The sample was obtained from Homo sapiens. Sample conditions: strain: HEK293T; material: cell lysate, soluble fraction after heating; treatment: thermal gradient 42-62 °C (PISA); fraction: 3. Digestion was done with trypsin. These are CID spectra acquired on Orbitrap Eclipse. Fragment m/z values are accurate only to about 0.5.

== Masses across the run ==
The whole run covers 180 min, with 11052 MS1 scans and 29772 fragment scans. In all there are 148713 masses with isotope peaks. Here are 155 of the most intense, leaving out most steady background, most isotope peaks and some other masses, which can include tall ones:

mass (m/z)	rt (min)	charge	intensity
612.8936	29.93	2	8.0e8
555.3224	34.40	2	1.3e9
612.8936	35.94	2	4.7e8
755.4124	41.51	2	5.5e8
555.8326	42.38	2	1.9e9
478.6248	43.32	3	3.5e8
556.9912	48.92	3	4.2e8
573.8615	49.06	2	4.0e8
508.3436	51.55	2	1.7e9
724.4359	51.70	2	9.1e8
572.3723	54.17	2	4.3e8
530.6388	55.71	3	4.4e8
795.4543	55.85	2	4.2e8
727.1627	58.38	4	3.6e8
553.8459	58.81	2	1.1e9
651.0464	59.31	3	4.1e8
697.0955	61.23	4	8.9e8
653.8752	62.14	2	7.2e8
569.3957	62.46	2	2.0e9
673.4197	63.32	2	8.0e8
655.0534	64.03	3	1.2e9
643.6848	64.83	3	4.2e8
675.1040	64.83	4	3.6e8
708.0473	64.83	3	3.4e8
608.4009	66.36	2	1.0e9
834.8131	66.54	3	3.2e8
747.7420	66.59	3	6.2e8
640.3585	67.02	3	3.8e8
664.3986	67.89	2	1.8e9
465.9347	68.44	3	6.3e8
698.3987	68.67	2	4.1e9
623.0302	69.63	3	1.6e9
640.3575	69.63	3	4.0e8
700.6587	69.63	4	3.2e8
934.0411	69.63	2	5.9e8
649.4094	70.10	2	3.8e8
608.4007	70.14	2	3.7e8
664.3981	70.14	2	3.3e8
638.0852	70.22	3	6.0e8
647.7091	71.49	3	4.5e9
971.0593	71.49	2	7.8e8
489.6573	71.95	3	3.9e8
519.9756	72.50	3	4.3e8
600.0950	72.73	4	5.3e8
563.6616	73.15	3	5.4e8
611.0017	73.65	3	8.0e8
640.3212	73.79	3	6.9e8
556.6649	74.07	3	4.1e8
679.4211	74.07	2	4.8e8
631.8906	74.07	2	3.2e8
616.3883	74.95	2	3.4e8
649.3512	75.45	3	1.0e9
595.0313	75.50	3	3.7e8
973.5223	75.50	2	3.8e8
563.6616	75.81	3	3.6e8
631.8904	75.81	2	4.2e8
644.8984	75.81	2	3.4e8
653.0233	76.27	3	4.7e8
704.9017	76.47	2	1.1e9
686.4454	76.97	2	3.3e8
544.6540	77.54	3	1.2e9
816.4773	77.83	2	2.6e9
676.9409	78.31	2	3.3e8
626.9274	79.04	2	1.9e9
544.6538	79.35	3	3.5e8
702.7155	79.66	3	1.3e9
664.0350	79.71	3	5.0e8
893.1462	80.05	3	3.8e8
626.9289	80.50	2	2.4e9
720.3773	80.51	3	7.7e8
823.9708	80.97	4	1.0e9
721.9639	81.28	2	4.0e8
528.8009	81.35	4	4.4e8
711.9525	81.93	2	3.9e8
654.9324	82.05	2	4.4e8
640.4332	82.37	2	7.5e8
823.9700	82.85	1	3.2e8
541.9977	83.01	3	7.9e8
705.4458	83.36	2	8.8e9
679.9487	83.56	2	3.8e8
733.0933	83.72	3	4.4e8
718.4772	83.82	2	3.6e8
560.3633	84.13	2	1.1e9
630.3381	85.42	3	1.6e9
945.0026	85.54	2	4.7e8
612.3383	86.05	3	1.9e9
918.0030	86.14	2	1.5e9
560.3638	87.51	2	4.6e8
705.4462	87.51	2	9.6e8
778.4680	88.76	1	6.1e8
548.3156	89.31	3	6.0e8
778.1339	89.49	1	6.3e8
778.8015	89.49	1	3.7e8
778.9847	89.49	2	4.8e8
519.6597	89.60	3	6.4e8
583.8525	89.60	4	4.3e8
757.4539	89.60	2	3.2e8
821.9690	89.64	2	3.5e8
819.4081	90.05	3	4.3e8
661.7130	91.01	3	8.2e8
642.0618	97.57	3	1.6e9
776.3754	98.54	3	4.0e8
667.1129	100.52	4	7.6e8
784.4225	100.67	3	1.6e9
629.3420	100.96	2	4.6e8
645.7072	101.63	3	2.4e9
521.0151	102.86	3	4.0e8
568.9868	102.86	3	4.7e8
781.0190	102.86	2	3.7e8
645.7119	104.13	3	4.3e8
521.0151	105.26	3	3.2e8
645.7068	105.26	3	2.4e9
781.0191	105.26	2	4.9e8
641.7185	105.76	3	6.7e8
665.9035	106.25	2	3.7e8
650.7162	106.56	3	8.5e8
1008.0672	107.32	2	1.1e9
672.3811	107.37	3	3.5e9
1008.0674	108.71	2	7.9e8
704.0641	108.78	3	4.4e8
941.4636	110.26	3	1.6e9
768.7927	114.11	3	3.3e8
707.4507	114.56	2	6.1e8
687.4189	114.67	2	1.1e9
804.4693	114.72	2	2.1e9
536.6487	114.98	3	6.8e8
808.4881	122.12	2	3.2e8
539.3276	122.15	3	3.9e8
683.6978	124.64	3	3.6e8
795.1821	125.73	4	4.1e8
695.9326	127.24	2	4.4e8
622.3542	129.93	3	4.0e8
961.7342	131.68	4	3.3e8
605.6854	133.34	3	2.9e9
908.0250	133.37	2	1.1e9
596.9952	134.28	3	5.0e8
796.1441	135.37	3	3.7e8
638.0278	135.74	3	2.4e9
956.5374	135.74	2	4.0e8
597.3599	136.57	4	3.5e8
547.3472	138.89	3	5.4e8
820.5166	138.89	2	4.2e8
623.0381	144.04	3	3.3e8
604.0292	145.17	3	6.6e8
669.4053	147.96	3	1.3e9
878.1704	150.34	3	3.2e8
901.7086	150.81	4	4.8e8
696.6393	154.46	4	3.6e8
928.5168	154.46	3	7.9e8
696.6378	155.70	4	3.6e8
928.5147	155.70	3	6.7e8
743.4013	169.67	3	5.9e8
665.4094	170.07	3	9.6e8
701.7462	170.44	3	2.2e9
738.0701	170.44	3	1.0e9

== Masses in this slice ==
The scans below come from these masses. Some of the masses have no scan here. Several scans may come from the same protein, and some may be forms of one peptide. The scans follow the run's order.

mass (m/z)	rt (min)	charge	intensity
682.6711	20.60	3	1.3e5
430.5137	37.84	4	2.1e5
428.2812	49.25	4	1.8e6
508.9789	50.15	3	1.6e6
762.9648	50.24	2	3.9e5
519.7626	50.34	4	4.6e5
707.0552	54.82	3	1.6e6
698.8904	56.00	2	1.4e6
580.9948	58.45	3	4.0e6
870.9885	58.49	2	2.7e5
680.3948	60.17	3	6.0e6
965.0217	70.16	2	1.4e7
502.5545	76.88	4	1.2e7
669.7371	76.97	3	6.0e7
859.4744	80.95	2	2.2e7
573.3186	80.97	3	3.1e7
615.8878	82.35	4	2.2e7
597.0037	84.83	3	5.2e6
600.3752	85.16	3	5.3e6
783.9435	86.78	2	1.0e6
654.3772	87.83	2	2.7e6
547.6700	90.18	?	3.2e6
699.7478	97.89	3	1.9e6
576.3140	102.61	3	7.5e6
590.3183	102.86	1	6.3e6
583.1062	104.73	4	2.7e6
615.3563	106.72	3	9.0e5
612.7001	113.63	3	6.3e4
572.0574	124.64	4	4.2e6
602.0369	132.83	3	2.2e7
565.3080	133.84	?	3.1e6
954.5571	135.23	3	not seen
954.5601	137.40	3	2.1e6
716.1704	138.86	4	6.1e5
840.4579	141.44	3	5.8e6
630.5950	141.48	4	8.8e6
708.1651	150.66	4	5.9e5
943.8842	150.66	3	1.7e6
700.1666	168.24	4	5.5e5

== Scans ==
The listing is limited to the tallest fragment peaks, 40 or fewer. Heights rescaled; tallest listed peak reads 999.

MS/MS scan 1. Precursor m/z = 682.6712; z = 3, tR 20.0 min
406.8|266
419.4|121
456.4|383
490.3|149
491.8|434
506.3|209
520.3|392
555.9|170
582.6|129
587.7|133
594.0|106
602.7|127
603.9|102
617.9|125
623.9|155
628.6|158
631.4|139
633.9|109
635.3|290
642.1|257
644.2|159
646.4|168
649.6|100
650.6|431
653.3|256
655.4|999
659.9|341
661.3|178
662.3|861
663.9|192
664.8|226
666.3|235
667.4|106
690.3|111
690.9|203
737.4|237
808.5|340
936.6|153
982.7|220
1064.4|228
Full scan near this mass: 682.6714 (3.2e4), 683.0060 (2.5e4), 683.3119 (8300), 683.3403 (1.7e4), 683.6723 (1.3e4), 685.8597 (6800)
Best match: (tmtpro)-AGGPPQVAGAQAAC(cam)SEDR
Match confidence: 99%
Alternative assignments: none
Marked peaks:
456.4 → b7(2+)
490.3 → b3
506.3 → y4
520.3 → b9(2+)
555.9 → b10(2+)
617.9 → y12(2+)
646.4 → b12-H2O(2+)
655.4 → b12(2+)
666.3 → y5
667.4 → y5+i
690.9 → b13(2+)
737.4 → y6
808.5 → y7
982.7 → b8
1064.4 → y10

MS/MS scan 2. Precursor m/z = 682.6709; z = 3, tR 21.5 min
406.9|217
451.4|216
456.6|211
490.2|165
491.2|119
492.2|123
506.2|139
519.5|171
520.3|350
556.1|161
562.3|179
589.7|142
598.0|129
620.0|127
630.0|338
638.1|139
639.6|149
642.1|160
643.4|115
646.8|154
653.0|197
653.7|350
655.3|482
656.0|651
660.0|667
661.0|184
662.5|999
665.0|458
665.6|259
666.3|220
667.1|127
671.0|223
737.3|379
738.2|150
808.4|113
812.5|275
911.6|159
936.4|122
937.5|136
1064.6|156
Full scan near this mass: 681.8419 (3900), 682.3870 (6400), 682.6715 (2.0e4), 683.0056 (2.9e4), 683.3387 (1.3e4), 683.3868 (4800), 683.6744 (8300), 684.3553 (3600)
The same precursor as scan 1, but 2 min later. Shared peaks include that scan's b9(2+), b10(2+), b12(2+), y4, y5, y6, y7 and y10.
Best match: (tmtpro)-AGGPPQVAGAQAAC(cam)SEDR
Match confidence: 90%
Alternative assignments: none
Marked peaks:
490.2 → b3
506.2 → y4
520.3 → b9(2+)
556.1 → b10(2+)
620.0 → b11(2+)
655.3 → b12(2+)
666.3 → y5
737.3 → y6
738.2 → y6+i
808.4 → y7
812.5 → b6
911.6 → b7
936.4 → y8
1064.6 → y10

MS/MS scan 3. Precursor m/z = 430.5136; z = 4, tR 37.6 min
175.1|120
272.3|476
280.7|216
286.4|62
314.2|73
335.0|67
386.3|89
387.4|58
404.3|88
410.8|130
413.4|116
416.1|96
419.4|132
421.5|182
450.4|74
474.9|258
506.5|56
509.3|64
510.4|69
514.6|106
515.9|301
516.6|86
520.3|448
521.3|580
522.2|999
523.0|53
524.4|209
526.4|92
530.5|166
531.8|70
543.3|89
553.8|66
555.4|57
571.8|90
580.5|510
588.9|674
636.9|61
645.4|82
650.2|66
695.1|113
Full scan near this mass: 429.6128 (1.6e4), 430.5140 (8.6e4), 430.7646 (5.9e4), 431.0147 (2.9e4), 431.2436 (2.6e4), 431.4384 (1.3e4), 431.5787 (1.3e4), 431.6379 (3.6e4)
Best match: (tmtpro)-VRPYQVELVRR
Match confidence: 99%
Alternative assignments: none
Marked peaks:
175.1 → y1
272.3 → y4(2+)
280.7 → b2(2+)
314.2 → y2-NH3
386.3 → y6(2+)
404.3 → b1
410.8 → b4(2+)
450.4 → y7(2+)
474.9 → b5(2+)
524.4 → b6(2+)
531.8 → y8(2+)
543.3 → y4
580.5 → y9(2+)
588.9 → b7(2+)
645.4 → b8(2+)
695.1 → b9(2+)

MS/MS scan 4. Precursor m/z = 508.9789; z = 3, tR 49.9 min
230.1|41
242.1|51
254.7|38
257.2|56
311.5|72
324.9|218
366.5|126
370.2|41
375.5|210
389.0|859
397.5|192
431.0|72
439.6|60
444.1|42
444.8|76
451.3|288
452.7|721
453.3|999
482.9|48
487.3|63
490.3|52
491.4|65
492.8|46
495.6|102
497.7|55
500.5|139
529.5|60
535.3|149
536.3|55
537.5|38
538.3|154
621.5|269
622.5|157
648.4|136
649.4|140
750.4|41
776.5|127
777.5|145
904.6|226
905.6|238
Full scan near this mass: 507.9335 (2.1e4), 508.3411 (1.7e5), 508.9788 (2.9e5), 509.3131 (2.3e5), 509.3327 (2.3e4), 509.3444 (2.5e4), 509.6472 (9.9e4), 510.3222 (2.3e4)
Best match: (tmtpro)-TELQQIGK(tmtpro)
Match confidence: 99%
Alternative assignments: none
Marked peaks:
254.7 → y2(2+)
311.5 → y3(2+)
324.9 → b3(2+)
375.5 → y4(2+)
389.0 → b4(2+)
439.6 → y5(2+)
451.3 → y1
452.7 → b5(2+)
490.3 → y2-H2O
491.4 → y2-NH3
500.5 → b6-H2O(2+)
535.3 → b2
536.3 → b2+i
538.3 → b7(2+)
621.5 → y3
648.4 → b3
776.5 → b4
904.6 → b5

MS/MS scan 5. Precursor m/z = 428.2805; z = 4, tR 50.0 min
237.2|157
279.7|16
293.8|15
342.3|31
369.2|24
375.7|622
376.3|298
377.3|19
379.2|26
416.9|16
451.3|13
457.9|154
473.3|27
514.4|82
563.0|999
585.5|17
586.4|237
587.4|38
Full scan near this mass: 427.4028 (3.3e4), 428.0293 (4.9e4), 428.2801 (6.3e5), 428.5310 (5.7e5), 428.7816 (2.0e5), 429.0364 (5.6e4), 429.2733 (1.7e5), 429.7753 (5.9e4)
Best match: (tmtpro)-APLPLGHIK(tmtpro)R
Match confidence: 99%
Alternative assignments: none
Marked peaks:
237.2 → b2(2+)
342.3 → b4(2+)
375.7 → y7(3+)
376.3 → b1
377.3 → b1+i
457.9 → y5(2+)
473.3 → b2
514.4 → y6(2+)
563.0 → y7(2+)
586.4 → b3
587.4 → b3+i

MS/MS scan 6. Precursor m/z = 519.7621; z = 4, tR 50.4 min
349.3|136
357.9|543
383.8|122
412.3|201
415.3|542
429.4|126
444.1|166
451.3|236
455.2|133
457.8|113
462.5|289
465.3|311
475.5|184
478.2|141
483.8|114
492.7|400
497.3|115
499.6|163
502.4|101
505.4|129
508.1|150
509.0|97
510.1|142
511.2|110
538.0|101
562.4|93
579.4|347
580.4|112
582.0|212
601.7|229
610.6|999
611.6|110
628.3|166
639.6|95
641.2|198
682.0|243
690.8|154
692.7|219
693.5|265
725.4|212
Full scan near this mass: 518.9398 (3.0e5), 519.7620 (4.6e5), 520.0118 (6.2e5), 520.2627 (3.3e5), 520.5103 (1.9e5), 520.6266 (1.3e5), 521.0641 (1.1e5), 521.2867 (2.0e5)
Best match: (tmtpro)-C(cam)YS(-h2o)C(cam)GEFGHIQK(tmtpro)
Match confidence: 85%
Alternative assignments: none
Marked peaks:
415.3 → y4(2+)
451.3 → y1
465.3 → b1
579.4 → y2
580.4 → y2+i
582.0 → y7(2+)
610.6 → y8(2+)
628.3 → b2

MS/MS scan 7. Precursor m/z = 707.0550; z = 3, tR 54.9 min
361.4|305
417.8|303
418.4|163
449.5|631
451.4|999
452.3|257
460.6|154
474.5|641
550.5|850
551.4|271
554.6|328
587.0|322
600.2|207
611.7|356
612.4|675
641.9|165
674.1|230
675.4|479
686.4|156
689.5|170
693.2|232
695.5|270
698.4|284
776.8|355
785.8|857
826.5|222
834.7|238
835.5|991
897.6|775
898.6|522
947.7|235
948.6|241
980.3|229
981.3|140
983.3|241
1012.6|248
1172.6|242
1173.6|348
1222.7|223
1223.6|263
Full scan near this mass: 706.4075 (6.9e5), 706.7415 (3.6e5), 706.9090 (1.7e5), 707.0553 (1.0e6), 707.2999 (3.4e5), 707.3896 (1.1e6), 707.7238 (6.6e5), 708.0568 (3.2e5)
Best match: C(cam)K(tmtpro)QLIC(cam)DPSYVK(tmtpro)
Match confidence: 99%
Alternative assignments: none
Marked peaks:
361.4 → b3(2+)
417.8 → b4(2+)
449.5 → y5(2+)
451.4 → y1
452.3 → y1+i
474.5 → b5(2+)
550.5 → y2
551.4 → y2+i
554.6 → b6(2+)
587.0 → y7(2+)
611.7 → b7(2+)
695.5 → y3-H2O or b9-NH3(2+)
785.8 → b10(2+)
897.6 → y5
898.6 → y5+i
947.7 → b5
980.3 → y11(2+)
1012.6 → y6
1172.6 → y7
1222.7 → b7

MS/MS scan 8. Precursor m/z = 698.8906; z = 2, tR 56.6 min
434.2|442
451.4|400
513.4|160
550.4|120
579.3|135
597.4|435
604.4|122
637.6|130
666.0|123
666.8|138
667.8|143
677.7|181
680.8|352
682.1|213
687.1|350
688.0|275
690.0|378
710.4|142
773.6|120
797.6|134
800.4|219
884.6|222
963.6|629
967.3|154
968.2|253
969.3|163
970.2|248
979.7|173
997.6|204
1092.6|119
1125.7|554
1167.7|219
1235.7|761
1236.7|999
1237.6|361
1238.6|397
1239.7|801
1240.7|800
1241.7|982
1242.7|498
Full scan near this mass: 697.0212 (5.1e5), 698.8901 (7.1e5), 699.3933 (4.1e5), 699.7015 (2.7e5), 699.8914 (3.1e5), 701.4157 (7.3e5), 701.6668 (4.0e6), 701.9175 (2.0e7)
Best match: (tmtpro)-EYLSSLQPR
Match confidence: 99%
Alternative assignments: none
Marked peaks:
434.2 → b1
513.4 → y4
579.3 → b2-H2O
597.4 → b2
687.1 → y6
690.0 → prec-H2O(2+)
710.4 → b3
797.6 → b4
800.4 → y7
884.6 → b5
963.6 → y8
979.7 → b6-H2O
997.6 → b6
1125.7 → b7

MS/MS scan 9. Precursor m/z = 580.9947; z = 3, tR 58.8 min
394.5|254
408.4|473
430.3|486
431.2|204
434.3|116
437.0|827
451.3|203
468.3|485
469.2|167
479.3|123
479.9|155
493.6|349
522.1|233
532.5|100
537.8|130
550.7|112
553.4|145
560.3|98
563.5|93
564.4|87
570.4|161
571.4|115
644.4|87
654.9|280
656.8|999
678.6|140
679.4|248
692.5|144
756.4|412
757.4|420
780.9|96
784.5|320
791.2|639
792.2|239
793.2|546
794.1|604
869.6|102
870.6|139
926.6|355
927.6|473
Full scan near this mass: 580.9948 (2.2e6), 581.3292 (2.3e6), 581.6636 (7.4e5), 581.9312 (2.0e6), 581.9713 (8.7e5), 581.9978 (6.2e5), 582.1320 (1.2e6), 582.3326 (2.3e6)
Best match: (tmtpro)-YLPHGLGEGQPLR
Match confidence: 99%
Alternative assignments: none
Marked peaks:
408.4 → b4(2+)
437.0 → b5(2+)
468.3 → b1
469.2 → b1+i
493.6 → b6(2+)
522.1 → b7(2+)
532.5 → y10(2+)
553.4 → a2 or y5-NH3
563.5 → b2-H2O
570.4 → y5
678.6 → b3
756.4 → y7
869.6 → y8
926.6 → y9

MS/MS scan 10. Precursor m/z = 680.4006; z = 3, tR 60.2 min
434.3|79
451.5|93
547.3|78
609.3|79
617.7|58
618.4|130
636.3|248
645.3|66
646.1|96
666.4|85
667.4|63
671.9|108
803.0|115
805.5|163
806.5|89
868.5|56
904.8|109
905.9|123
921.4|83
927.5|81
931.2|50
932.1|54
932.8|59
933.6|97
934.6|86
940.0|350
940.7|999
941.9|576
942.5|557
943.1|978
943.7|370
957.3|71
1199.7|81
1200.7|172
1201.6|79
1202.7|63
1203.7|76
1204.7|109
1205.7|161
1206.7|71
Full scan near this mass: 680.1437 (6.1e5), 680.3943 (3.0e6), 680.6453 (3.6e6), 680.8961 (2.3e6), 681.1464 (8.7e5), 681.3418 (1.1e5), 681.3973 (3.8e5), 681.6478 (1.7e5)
Best match: not identified

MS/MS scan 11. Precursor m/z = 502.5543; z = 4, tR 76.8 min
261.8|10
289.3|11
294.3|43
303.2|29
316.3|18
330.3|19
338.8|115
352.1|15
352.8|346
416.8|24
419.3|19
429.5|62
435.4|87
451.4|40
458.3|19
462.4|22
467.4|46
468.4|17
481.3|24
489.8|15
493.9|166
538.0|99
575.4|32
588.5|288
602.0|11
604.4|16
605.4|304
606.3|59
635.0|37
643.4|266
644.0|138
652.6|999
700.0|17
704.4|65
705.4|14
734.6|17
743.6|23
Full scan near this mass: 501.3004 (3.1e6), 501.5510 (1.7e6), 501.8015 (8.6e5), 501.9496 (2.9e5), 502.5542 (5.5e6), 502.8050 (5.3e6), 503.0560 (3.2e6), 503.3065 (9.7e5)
Best match: (tmtpro)-NWVQTLRPVSAK(tmtpro)
Match confidence: 99%
Alternative assignments: none
Marked peaks:
352.8 → b3(2+)
435.4 → y9(3+)
451.4 → y1
481.3 → y6(2+)
538.0 → y7(2+)
588.5 → y8(2+)
605.4 → b2
606.3 → b2+i
643.4 → y9-H2O(2+)
652.6 → y9(2+)
704.4 → b3
705.4 → b3+i
743.6 → b10(2+)

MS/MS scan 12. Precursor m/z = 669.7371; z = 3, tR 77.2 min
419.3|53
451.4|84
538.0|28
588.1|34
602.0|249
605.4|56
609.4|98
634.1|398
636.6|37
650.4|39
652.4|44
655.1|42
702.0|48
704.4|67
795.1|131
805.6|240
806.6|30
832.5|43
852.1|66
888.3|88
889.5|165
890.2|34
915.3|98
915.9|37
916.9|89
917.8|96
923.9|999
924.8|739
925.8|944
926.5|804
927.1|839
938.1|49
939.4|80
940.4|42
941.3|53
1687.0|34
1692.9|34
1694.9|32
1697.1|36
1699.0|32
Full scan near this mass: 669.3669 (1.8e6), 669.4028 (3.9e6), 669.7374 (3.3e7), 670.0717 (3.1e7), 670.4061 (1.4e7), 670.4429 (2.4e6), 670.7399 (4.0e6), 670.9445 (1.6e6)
Same neutral mass as scan 11, at another charge and at about the same time. Shared peaks include that scan's b2, b3, y1, y7(2+) and y9(2+).
Best match: (tmtpro)-NWVQTLRPVSAK(tmtpro)
Match confidence: 90%
Alternative assignments: none
Marked peaks:
419.3 → b1
451.4 → y1
538.0 → y7(2+)
602.0 → b7(2+)
605.4 → b2
609.4 → y3
650.4 → b8(2+)
652.4 → y9(2+)
702.0 → y10(2+)
704.4 → b3
795.1 → y11(2+)
805.6 → y5
806.6 → y5+i
832.5 → b4

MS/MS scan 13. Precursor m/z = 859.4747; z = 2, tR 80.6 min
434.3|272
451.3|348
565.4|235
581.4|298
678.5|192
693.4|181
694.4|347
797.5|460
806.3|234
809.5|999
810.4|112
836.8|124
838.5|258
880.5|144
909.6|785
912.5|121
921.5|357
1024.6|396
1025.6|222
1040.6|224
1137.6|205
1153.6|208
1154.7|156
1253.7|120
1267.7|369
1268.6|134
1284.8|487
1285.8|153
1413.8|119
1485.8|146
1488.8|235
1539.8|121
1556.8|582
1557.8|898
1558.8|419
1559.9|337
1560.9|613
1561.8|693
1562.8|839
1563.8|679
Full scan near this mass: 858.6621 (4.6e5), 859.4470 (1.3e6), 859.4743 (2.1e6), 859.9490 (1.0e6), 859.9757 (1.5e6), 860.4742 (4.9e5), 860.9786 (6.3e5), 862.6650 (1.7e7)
Best match: (tmtpro)-EFIDAC(cam)LNK(tmtpro)
Match confidence: 99%
Alternative assignments: none
Marked peaks:
434.3 → b1
451.3 → y1
565.4 → y2
581.4 → b2
678.5 → y3
694.4 → b3
809.5 → b4
810.4 → b4+i
838.5 → y4
880.5 → b5
909.6 → y5
1024.6 → y6
1025.6 → y6+i
1040.6 → b6
1137.6 → y7
1153.6 → b7
1154.7 → b7+i
1267.7 → b8
1268.6 → b8+i
1284.8 → y8
1285.8 → y8+i

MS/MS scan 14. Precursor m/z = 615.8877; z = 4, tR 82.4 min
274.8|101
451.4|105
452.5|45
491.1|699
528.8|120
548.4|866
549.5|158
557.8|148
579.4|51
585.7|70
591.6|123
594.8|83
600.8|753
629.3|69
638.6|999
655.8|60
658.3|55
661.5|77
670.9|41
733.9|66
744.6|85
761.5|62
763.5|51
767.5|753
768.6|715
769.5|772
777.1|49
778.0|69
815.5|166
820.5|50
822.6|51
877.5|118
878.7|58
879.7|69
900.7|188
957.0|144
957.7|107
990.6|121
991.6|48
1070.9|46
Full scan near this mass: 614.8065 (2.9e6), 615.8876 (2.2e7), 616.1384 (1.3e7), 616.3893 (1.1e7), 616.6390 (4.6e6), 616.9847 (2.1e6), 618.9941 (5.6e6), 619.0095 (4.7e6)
Best match: (tmtpro)-K(tmtpro)K(tmtpro)WDLSELPK(tmtpro)
Match confidence: 99%
Alternative assignments: none
Marked peaks:
274.8 → y2(2+)
451.4 → y1
528.8 → b5(3+)
548.4 → y2
549.5 → y2+i
557.8 → b6(3+)
600.8 → b7(3+)
638.6 → b8(3+)
661.5 → y3
877.5 → y5
900.7 → b7(2+)
957.0 → b8(2+)
990.6 → y6
991.6 → y6+i

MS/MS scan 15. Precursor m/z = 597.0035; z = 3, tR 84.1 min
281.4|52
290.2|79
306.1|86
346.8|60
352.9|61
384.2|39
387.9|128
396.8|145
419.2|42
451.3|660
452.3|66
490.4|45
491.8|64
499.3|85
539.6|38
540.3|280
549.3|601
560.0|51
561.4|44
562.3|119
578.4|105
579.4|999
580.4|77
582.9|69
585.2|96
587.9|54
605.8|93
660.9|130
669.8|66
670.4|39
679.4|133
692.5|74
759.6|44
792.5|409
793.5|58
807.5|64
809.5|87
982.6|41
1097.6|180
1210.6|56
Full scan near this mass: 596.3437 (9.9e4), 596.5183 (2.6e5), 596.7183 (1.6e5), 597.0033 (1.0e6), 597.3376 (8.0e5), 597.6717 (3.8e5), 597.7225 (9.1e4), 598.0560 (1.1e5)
Best match: (tmtpro)-QFTSVDDLQK(tmtpro)
Match confidence: 99%
Alternative assignments: none
Marked peaks:
290.2 → y2(2+)
346.8 → y3(2+)
451.3 → y1
452.3 → y1+i
491.8 → b6(2+)
540.3 → b7-H2O(2+)
549.3 → b7(2+)
561.4 → y2-H2O
562.3 → b2-H2O or y2-NH3
579.4 → y2
605.8 → b8(2+) or y8(2+)
660.9 → b9-H2O(2+)
692.5 → y3
807.5 → y4
982.6 → b6
1097.6 → b7
1210.6 → b8

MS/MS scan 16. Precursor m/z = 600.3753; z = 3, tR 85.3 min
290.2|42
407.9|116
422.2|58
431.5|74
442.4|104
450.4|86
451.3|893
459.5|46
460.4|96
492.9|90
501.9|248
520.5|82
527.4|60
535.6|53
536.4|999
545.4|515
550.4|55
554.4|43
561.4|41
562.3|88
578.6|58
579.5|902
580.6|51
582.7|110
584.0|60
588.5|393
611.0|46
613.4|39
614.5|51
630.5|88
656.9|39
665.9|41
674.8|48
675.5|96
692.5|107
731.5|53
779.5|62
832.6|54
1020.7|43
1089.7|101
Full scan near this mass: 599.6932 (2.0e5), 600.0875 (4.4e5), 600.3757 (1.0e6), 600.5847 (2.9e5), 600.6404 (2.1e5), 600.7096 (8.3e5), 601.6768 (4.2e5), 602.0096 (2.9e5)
Best match: (tmtpro)-LLVTTSTSLQK(tmtpro)
Match confidence: 99%
Alternative assignments: none
Marked peaks:
290.2 → y2(2+)
407.9 → b5-H2O(2+)
451.3 → y1
460.4 → b6(2+)
501.9 → b7-H2O(2+)
545.4 → b8-H2O(2+)
554.4 → b8(2+)
561.4 → y2-H2O
562.3 → y2-NH3
579.5 → y2
580.6 → y2+i
611.0 → b9(2+)
630.5 → b3
665.9 → b10-H2O(2+)
692.5 → y3
731.5 → b4
779.5 → y4
832.6 → b5
1020.7 → b7
1089.7 → b8-H2O

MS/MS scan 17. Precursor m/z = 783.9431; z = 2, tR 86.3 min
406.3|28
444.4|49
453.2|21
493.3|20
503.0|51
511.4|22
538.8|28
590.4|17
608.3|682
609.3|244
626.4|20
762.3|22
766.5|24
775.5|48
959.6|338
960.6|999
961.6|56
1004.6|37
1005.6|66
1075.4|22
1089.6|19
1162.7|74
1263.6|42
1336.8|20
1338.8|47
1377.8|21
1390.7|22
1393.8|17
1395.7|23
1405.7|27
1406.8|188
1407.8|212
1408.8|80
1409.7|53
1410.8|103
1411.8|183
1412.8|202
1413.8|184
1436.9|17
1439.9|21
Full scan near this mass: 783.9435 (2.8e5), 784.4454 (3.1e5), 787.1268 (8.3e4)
Best match: (tmtpro)-TSDPSLVIAFGR
Match confidence: 70%
Alternative assignments: none
Marked peaks:
406.3 → b1
493.3 → b2
590.4 → b3-H2O
608.3 → b3
609.3 → b3+i
959.6 → y9
1004.6 → b7

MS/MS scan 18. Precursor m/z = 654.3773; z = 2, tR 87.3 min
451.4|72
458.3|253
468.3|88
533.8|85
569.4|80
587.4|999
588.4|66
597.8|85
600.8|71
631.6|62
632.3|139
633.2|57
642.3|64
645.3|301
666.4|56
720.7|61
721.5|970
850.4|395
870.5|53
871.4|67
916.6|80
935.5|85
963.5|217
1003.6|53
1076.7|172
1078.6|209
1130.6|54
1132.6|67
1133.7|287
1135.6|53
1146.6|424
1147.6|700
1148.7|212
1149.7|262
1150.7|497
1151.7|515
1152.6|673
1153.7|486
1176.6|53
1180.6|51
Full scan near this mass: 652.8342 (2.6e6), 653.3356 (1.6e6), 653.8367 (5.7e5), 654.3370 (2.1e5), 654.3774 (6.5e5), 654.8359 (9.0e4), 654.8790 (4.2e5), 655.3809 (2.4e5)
Best match: (tmtpro)-STLDELLGR
Match confidence: 99%
Alternative assignments: none
Marked peaks:
458.3 → y4
569.4 → y5-H2O
587.4 → y5
645.3 → prec-H2O(2+)
721.5 → b4
850.4 → b5
916.6 → y8
963.5 → b6
1076.7 → b7
1133.7 → b8

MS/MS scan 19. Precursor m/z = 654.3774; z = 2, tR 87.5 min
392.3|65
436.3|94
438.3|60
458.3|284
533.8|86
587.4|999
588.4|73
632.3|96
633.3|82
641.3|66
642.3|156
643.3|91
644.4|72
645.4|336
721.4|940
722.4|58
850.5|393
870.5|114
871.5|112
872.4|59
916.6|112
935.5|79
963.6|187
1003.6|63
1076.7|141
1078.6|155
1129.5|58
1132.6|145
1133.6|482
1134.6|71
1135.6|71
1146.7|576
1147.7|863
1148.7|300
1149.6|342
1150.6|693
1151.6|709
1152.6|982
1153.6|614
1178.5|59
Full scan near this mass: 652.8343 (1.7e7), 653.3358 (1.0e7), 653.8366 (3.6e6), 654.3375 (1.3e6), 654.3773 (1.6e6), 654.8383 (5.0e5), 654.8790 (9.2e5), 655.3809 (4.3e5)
Same precursor as scan 18 and at about the same time. Shared peaks include scan 18's b4, b5, b6, b7, b8, y4, y5 and y8.
Best match: (tmtpro)-STLDELLGR
Match confidence: 99%
Alternative assignments: none
Marked peaks:
392.3 → b1
458.3 → y4
587.4 → y5
645.4 → prec-H2O(2+)
721.4 → b4
722.4 → b4+i
850.5 → b5
916.6 → y8
935.5 → a6
963.6 → b6
1076.7 → b7
1133.6 → b8
1134.6 → b8+i

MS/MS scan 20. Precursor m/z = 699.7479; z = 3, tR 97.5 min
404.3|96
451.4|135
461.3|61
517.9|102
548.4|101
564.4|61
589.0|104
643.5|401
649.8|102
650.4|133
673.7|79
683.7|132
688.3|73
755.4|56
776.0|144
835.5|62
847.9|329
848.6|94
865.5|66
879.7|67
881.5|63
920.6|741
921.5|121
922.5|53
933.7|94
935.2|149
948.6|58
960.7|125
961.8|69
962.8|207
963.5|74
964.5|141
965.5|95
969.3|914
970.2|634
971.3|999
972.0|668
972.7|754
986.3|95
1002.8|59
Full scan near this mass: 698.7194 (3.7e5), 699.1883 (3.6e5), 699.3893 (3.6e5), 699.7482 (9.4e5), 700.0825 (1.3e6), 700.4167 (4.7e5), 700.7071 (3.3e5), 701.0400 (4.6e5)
Best match: (tmtpro)-VGSPFELVVSGNK(tmtpro)R
Match confidence: 90%
Alternative assignments: none
Marked peaks:
404.3 → b1
461.3 → b2
517.9 → b7(2+)
548.4 → b3
589.0 → y8(2+)
847.9 → y13(2+)
848.6 → y5-NH3
865.5 → y5
964.5 → y6
965.5 → y6+i

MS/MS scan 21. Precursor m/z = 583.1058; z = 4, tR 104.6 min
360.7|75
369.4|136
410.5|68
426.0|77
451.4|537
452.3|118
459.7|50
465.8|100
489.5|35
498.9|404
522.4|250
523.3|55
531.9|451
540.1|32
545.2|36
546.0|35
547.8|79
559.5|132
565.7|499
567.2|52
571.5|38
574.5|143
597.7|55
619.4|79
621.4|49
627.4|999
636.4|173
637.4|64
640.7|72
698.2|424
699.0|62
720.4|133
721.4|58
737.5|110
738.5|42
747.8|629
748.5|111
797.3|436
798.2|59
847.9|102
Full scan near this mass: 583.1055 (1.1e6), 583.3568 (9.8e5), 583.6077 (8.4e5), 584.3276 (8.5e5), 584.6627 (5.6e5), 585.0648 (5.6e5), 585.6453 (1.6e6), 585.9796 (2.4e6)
Best match: (tmtpro)-K(tmtpro)IPNAFDVVTNAK(tmtpro)
Match confidence: 99%
Alternative assignments: none
Marked peaks:
369.4 → b1(2+) or y4(2+)
451.4 → y1
452.3 → y1+i
522.4 → y2
523.3 → y2+i
619.4 → y3-NH3
636.4 → y3
637.4 → y3+i
640.7 → b6(2+)
698.2 → b7(2+)
720.4 → y4-NH3
721.4 → y4-NH3+i
737.5 → y4
747.8 → b8(2+)
797.3 → y12(2+) or b9(2+)
847.9 → b10(2+)

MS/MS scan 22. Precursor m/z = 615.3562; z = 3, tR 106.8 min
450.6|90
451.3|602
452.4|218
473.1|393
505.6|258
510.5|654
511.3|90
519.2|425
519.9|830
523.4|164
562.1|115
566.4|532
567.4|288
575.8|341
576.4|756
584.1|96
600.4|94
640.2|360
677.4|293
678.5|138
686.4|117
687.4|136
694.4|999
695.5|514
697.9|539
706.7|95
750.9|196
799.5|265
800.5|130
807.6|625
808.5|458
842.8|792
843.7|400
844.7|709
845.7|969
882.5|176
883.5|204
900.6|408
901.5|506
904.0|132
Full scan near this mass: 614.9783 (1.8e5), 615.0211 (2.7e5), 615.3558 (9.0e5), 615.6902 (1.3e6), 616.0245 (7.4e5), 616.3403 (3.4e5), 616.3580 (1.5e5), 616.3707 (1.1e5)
Best match: (tmtpro)-FSFITHLQDK(tmtpro)
Match confidence: 99%
Alternative assignments: none
Marked peaks:
451.3 → y1
473.1 → y5(2+)
519.2 → b6(2+)
523.4 → y6(2+)
566.4 → y2
575.8 → b7(2+)
640.2 → b8(2+)
677.4 → y3-NH3
678.5 → y3-NH3+i
686.4 → b3
694.4 → y3
695.5 → y3+i
799.5 → b4
800.5 → b4+i
807.6 → y4
882.5 → b5-H2O
900.6 → b5

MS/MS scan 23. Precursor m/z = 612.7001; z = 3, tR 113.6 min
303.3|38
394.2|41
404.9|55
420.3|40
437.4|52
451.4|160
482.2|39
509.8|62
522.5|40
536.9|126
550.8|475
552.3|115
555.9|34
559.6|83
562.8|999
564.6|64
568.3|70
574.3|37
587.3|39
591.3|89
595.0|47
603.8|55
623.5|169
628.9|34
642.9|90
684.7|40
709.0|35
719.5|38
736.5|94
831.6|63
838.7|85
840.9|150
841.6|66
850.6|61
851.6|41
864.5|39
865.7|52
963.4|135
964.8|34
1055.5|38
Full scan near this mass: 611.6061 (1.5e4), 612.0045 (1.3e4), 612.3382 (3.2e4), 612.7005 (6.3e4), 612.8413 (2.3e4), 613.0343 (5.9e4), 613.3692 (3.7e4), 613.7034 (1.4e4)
Best match: (tmtpro)-DLW(diox)VLHLATK(tmtpro)
Match confidence: 70%
Alternative assignments: none
Marked peaks:
420.3 → b1
437.4 → y5(2+)
451.4 → y1
550.8 → b6(2+)
552.3 → y2
623.5 → y3
642.9 → b8(2+)
709.0 → y9(2+)
719.5 → y4-NH3
736.5 → y4
850.6 → b4
851.6 → b4+i
963.4 → b5

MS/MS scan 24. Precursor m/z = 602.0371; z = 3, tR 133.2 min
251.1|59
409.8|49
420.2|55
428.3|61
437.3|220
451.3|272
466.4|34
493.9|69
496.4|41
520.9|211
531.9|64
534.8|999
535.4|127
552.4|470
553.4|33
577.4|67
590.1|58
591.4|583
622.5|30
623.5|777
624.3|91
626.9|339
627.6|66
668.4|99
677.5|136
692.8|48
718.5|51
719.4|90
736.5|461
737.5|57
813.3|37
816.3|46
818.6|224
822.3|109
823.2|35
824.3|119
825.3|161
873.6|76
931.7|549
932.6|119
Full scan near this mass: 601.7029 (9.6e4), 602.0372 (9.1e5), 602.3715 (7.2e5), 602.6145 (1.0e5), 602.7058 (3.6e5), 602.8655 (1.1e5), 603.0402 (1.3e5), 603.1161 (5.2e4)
Best match: (tmtpro)-DLWVLHLATK(tmtpro)
Match confidence: 99%
Alternative assignments: none
Marked peaks:
420.2 → b1
428.3 → y5-H2O(2+)
437.3 → y5(2+)
451.3 → y1
466.4 → b5(2+)
493.9 → y6(2+)
534.8 → b6(2+)
552.4 → y2
553.4 → y2+i
591.4 → b7(2+)
623.5 → y3
624.3 → y3+i
626.9 → b8(2+)
668.4 → b9-H2O(2+)
677.5 → b9(2+)
718.5 → y4-H2O
719.4 → b3
736.5 → y4
737.5 → y4+i
818.6 → b4
873.6 → y5
931.7 → b5
932.6 → b5+i

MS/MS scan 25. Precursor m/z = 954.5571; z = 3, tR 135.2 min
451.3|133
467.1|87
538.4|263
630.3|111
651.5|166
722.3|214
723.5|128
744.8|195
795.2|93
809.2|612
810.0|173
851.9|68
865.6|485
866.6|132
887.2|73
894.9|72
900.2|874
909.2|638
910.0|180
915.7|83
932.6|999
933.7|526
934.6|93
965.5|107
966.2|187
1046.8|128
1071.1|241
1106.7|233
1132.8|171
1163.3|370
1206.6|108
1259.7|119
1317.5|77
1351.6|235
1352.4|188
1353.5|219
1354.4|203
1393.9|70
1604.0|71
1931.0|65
Best match: (tmtpro)-QSYK(tmtpro)GSPMEISLPIALSK(tmtpro)
Match confidence: 99%
Alternative assignments: none
Marked peaks:
451.3 → y1
467.1 → y6(2+)
538.4 → y2
630.3 → b6(2+)
651.5 → y3
722.3 → y4
723.5 → y4+i
744.8 → b8(2+) or y11-H2O(2+)
809.2 → b9(2+)
865.6 → b10(2+)
900.2 → b11-H2O(2+)
909.2 → b11(2+)
932.6 → y6
933.7 → y6+i
965.5 → b12(2+)
1071.1 → b14(2+)
1132.8 → y8
1259.7 → b6

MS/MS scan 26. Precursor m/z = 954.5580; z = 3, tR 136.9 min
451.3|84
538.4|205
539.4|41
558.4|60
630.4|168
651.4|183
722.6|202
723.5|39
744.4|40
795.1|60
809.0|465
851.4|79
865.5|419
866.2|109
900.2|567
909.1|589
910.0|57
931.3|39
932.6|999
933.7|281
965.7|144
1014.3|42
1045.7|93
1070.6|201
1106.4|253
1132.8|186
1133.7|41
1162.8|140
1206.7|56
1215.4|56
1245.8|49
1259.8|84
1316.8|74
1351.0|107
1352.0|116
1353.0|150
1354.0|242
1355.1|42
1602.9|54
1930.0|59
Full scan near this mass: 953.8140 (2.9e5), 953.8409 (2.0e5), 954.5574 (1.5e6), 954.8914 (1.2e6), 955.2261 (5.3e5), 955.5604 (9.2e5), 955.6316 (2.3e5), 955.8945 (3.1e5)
The same precursor as scan 25, but 2 min later. Shared peaks include that scan's b12(2+), b14(2+), y1, y2, y3, y4, y6 and y8.
Best match: (tmtpro)-QSYK(tmtpro)GSPMEISLPIALSK(tmtpro)
Match confidence: 99%
Alternative assignments: none
Marked peaks:
451.3 → y1
538.4 → y2
539.4 → y2+i
558.4 → b4(2+)
630.4 → b6(2+)
651.4 → y3
722.6 → y4
723.5 → y4+i
809.0 → b9(2+)
865.5 → b10(2+)
900.2 → b11-H2O(2+)
909.1 → b11(2+)
932.6 → y6
933.7 → y6+i
965.7 → b12(2+)
1014.3 → b13(2+)
1045.7 → y7
1070.6 → b14(2+)
1106.4 → b15(2+)
1132.8 → y8
1133.7 → y8+i
1162.8 → b16(2+) or y16-H2O(2+)
1215.4 → y17(2+)
1245.8 → y9
1259.8 → b6
1602.9 → y12
1930.0 → b12

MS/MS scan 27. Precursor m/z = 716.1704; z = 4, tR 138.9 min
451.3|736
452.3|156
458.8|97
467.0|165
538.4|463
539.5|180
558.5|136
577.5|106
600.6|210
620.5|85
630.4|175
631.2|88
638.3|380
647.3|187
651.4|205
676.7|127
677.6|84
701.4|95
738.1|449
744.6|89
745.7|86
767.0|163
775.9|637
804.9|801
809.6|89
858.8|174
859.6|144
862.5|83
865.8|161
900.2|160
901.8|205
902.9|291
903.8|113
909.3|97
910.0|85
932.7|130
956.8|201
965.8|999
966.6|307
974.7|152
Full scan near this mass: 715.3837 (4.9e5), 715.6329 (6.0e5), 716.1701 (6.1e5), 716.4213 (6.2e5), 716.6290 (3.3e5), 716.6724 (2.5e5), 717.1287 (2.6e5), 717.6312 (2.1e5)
Same neutral mass as scan 26, at another charge, but 2 min later. Shared peaks include scan 26's b4(2+), b6(2+), b11(2+), b12(2+), y1, y2, y3 and y6.
Best match: (tmtpro)-QSYK(tmtpro)GSPMEISLPIALSK(tmtpro)
Match confidence: 99%
Alternative assignments: none
Marked peaks:
451.3 → y1
452.3 → y1+i
467.0 → y6(2+)
538.4 → y2
539.5 → y2+i
558.5 → b4(2+)
630.4 → b6(2+)
651.4 → y3
744.6 → b8(2+) or y11-H2O(2+)
909.3 → b11(2+)
932.7 → y6
965.8 → b12(2+)

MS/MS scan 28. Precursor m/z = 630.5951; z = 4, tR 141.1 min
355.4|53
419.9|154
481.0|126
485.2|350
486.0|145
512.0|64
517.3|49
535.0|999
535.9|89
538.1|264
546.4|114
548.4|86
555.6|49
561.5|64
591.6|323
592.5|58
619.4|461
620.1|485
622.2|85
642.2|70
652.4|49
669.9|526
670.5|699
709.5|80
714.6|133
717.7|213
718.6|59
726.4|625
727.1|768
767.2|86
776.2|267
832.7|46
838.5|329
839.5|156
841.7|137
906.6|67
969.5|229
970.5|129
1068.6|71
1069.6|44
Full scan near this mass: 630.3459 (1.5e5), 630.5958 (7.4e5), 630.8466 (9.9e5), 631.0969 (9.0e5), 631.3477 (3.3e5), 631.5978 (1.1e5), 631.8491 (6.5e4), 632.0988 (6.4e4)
Best match: (tmtpro)-QLYEMVLTYNFHQPK(tmtpro)
Match confidence: 99%
Alternative assignments: none
Marked peaks:
355.4 → b3(2+)
419.9 → b4(2+)
481.0 → y5(2+)
535.0 → b6(2+)
538.1 → y6(2+)
546.4 → b2
548.4 → y2
561.5 → y11(3+)
591.6 → b7(2+)
619.4 → y7(2+)
642.2 → b8(2+)
669.9 → y8(2+)
709.5 → b3
714.6 → b9-H2O(2+)
717.7 → y9-H2O(2+)
726.4 → y9(2+)
767.2 → y10-H2O(2+)
776.2 → y10(2+)
838.5 → b4
839.5 → b4+i
841.7 → y11(2+)
969.5 → b5
970.5 → b5+i
1068.6 → b6
1069.6 → b6+i

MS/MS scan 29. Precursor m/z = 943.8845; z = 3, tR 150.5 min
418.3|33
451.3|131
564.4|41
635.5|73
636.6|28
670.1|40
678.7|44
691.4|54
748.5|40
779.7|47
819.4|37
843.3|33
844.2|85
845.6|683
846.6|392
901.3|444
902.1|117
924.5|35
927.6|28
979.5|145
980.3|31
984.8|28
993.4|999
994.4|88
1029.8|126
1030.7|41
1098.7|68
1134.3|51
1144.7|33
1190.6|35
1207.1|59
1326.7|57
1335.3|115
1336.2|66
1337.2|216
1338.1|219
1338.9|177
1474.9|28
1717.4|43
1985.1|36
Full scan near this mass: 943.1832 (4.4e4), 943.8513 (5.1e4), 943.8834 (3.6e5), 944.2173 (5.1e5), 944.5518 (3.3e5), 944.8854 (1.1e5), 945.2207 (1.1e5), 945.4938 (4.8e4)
Best match: (tmtpro)-LC(cam)IQSK(tmtpro)W(diox)EDAIPLALK(tmtpro)
Match confidence: 90%
Alternative assignments: none
Marked peaks:
418.3 → b1
451.3 → y1
564.4 → y2
635.5 → y3
636.6 → y3+i
670.1 → b6(2+)
691.4 → b3
748.5 → y4
819.4 → b4
845.6 → y5
846.6 → y5+i
901.3 → b9(2+)
927.6 → b10-H2O(2+)
993.4 → b11(2+)
1029.8 → y7
1030.7 → y7+i
1144.7 → y8
1338.9 → b6
1474.9 → y10-NH3
1985.1 → b11

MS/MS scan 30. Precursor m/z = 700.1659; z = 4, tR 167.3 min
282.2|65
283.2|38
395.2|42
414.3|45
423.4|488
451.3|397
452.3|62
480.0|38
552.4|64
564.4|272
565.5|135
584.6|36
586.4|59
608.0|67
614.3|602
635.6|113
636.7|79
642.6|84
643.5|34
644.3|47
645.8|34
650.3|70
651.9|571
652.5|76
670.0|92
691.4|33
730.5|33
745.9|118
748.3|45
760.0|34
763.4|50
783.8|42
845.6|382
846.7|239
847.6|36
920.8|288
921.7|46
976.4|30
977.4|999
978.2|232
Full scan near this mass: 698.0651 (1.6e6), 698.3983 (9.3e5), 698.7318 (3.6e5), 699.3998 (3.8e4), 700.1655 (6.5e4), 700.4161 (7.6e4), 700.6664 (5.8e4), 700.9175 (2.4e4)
Relative to scan 29, this peptide measures about 32.00 Da lighter. The peaks in common include that scan's b3, b6(2+), y1, y2, y3 and y5. Moved by the same mass, divided by the ion's charge: scan 29's b11(2+) to 977.4.
Best match: (tmtpro)-LC(cam)IQSK(tmtpro)WEDAIPLALK(tmtpro)
Match confidence: 99%
Alternative assignments: none
Marked peaks:
423.4 → y5(2+)
451.3 → y1
452.3 → y1+i
480.0 → y6(2+)
564.4 → y2
565.5 → y2+i
635.6 → y3
670.0 → b6(2+)
691.4 → b3
845.6 → y5
846.7 → y5+i
920.8 → b10(2+)
977.4 → b11(2+)

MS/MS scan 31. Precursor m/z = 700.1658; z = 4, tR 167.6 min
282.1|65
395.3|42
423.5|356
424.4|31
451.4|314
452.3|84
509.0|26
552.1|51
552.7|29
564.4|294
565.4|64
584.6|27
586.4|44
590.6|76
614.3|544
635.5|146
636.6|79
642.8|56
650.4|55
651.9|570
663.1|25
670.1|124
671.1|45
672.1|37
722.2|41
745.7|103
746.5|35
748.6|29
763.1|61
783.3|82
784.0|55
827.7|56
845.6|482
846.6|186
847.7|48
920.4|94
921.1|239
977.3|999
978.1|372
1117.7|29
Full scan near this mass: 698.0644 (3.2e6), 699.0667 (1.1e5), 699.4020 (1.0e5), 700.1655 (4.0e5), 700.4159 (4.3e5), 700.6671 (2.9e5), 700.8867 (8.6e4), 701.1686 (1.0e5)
Same precursor as scan 30 and at about the same time. Shared peaks include that scan's b6(2+), b10(2+), b11(2+), y1, y2, y3, y5 and y5(2+).
Best match: (tmtpro)-LC(cam)IQSK(tmtpro)WEDAIPLALK(tmtpro)
Match confidence: 99%
Alternative assignments: none
Marked peaks:
423.5 → y5(2+)
451.4 → y1
452.3 → y1+i
564.4 → y2
565.4 → y2+i
635.5 → y3
636.6 → y3+i
670.1 → b6(2+)
748.6 → y4
763.1 → b7(2+)
845.6 → y5
846.6 → y5+i
920.4 → b10(2+)
977.3 → b11(2+)
1117.7 → b14(2+)

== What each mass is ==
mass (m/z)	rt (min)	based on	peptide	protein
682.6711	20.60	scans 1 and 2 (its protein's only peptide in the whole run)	(tmtpro)-AGGPPQVAGAQAAC(cam)SEDR	CENPH (rests on one peptide)
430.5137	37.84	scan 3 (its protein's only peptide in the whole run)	(tmtpro)-VRPYQVELVRR	ELP3 (rests on one peptide)
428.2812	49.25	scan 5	(tmtpro)-APLPLGHIK(tmtpro)R	LTA4H
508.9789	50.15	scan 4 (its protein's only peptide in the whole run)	(tmtpro)-TELQQIGK(tmtpro)	TUT4 (rests on one peptide)
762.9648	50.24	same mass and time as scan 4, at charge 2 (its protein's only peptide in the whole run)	(tmtpro)-TELQQIGK(tmtpro)	TUT4 (rests on one peptide)
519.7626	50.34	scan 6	(tmtpro)-C(cam)YS(-h2o)C(cam)GEFGHIQK(tmtpro)	CNBP
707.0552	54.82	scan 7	C(cam)K(tmtpro)QLIC(cam)DPSYVK(tmtpro)	GDI2
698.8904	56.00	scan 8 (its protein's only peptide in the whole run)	(tmtpro)-EYLSSLQPR	THOC5 (rests on one peptide)
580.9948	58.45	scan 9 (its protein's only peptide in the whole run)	(tmtpro)-YLPHGLGEGQPLR	MBLAC1 (rests on one peptide)
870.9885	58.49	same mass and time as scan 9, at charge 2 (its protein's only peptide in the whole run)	(tmtpro)-YLPHGLGEGQPLR	MBLAC1 (rests on one peptide)
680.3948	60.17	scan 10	no label	-
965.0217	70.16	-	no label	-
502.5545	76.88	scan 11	(tmtpro)-NWVQTLRPVSAK(tmtpro)	TPP2
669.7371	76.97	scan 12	(tmtpro)-NWVQTLRPVSAK(tmtpro)	TPP2
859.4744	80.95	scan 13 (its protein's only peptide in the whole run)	(tmtpro)-EFIDAC(cam)LNK(tmtpro)	STK26 (rests on one peptide)
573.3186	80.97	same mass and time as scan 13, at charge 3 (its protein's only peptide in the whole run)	(tmtpro)-EFIDAC(cam)LNK(tmtpro)	STK26 (rests on one peptide)
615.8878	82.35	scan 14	(tmtpro)-K(tmtpro)K(tmtpro)WDLSELPK(tmtpro)	DDX17
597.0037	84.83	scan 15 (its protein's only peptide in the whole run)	(tmtpro)-QFTSVDDLQK(tmtpro)	ZNF521 (rests on one peptide)
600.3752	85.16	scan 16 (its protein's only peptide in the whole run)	(tmtpro)-LLVTTSTSLQK(tmtpro)	HIP1R (rests on one peptide)
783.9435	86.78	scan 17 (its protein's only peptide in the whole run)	(tmtpro)-TSDPSLVIAFGR (uncertain)	LAMP1, if the peptide is right (rests on one peptide)
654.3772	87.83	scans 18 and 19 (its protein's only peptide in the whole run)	(tmtpro)-STLDELLGR	FBF1 (rests on one peptide)
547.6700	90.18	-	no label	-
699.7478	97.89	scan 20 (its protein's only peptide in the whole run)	(tmtpro)-VGSPFELVVSGNK(tmtpro)R	CD109 (rests on one peptide)
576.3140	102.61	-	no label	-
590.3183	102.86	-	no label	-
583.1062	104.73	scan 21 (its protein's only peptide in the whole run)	(tmtpro)-K(tmtpro)IPNAFDVVTNAK(tmtpro)	MAPK7 (rests on one peptide)
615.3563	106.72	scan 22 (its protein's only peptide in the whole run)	(tmtpro)-FSFITHLQDK(tmtpro)	ARID2 (rests on one peptide)
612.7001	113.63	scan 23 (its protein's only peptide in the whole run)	(tmtpro)-DLW(diox)VLHLATK(tmtpro) (uncertain)	KLHDC4, if the peptide is right (rests on one peptide)
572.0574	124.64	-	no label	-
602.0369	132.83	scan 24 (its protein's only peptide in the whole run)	(tmtpro)-DLWVLHLATK(tmtpro)	KLHDC4 (rests on one peptide)
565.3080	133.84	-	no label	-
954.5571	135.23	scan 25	(tmtpro)-QSYK(tmtpro)GSPMEISLPIALSK(tmtpro)	LTA4H
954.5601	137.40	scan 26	(tmtpro)-QSYK(tmtpro)GSPMEISLPIALSK(tmtpro)	LTA4H
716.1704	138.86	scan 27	(tmtpro)-QSYK(tmtpro)GSPMEISLPIALSK(tmtpro)	LTA4H
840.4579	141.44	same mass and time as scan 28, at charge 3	(tmtpro)-QLYEMVLTYNFHQPK(tmtpro)	TPP2
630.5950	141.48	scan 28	(tmtpro)-QLYEMVLTYNFHQPK(tmtpro)	TPP2
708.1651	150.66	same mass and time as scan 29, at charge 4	(tmtpro)-LC(cam)IQSK(tmtpro)W(diox)EDAIPLALK(tmtpro)	LTA4H
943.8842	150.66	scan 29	(tmtpro)-LC(cam)IQSK(tmtpro)W(diox)EDAIPLALK(tmtpro)	LTA4H
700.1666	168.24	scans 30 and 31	(tmtpro)-LC(cam)IQSK(tmtpro)WEDAIPLALK(tmtpro)	LTA4H

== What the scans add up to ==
- Scans 5, 25, 26, 27, 29, 30 and 31: 3 peptides of Leukotriene A-4 hydrolase (LTA4H, P09960). These scans cover residues 80-97, 511-520 and 542-557 of its 611 residues.
- Scans 11, 12 and 28: 2 peptides of Tripeptidyl-peptidase 2 (TPP2, P29144). These scans cover residues 792-803 and 818-832 of its 1249 residues.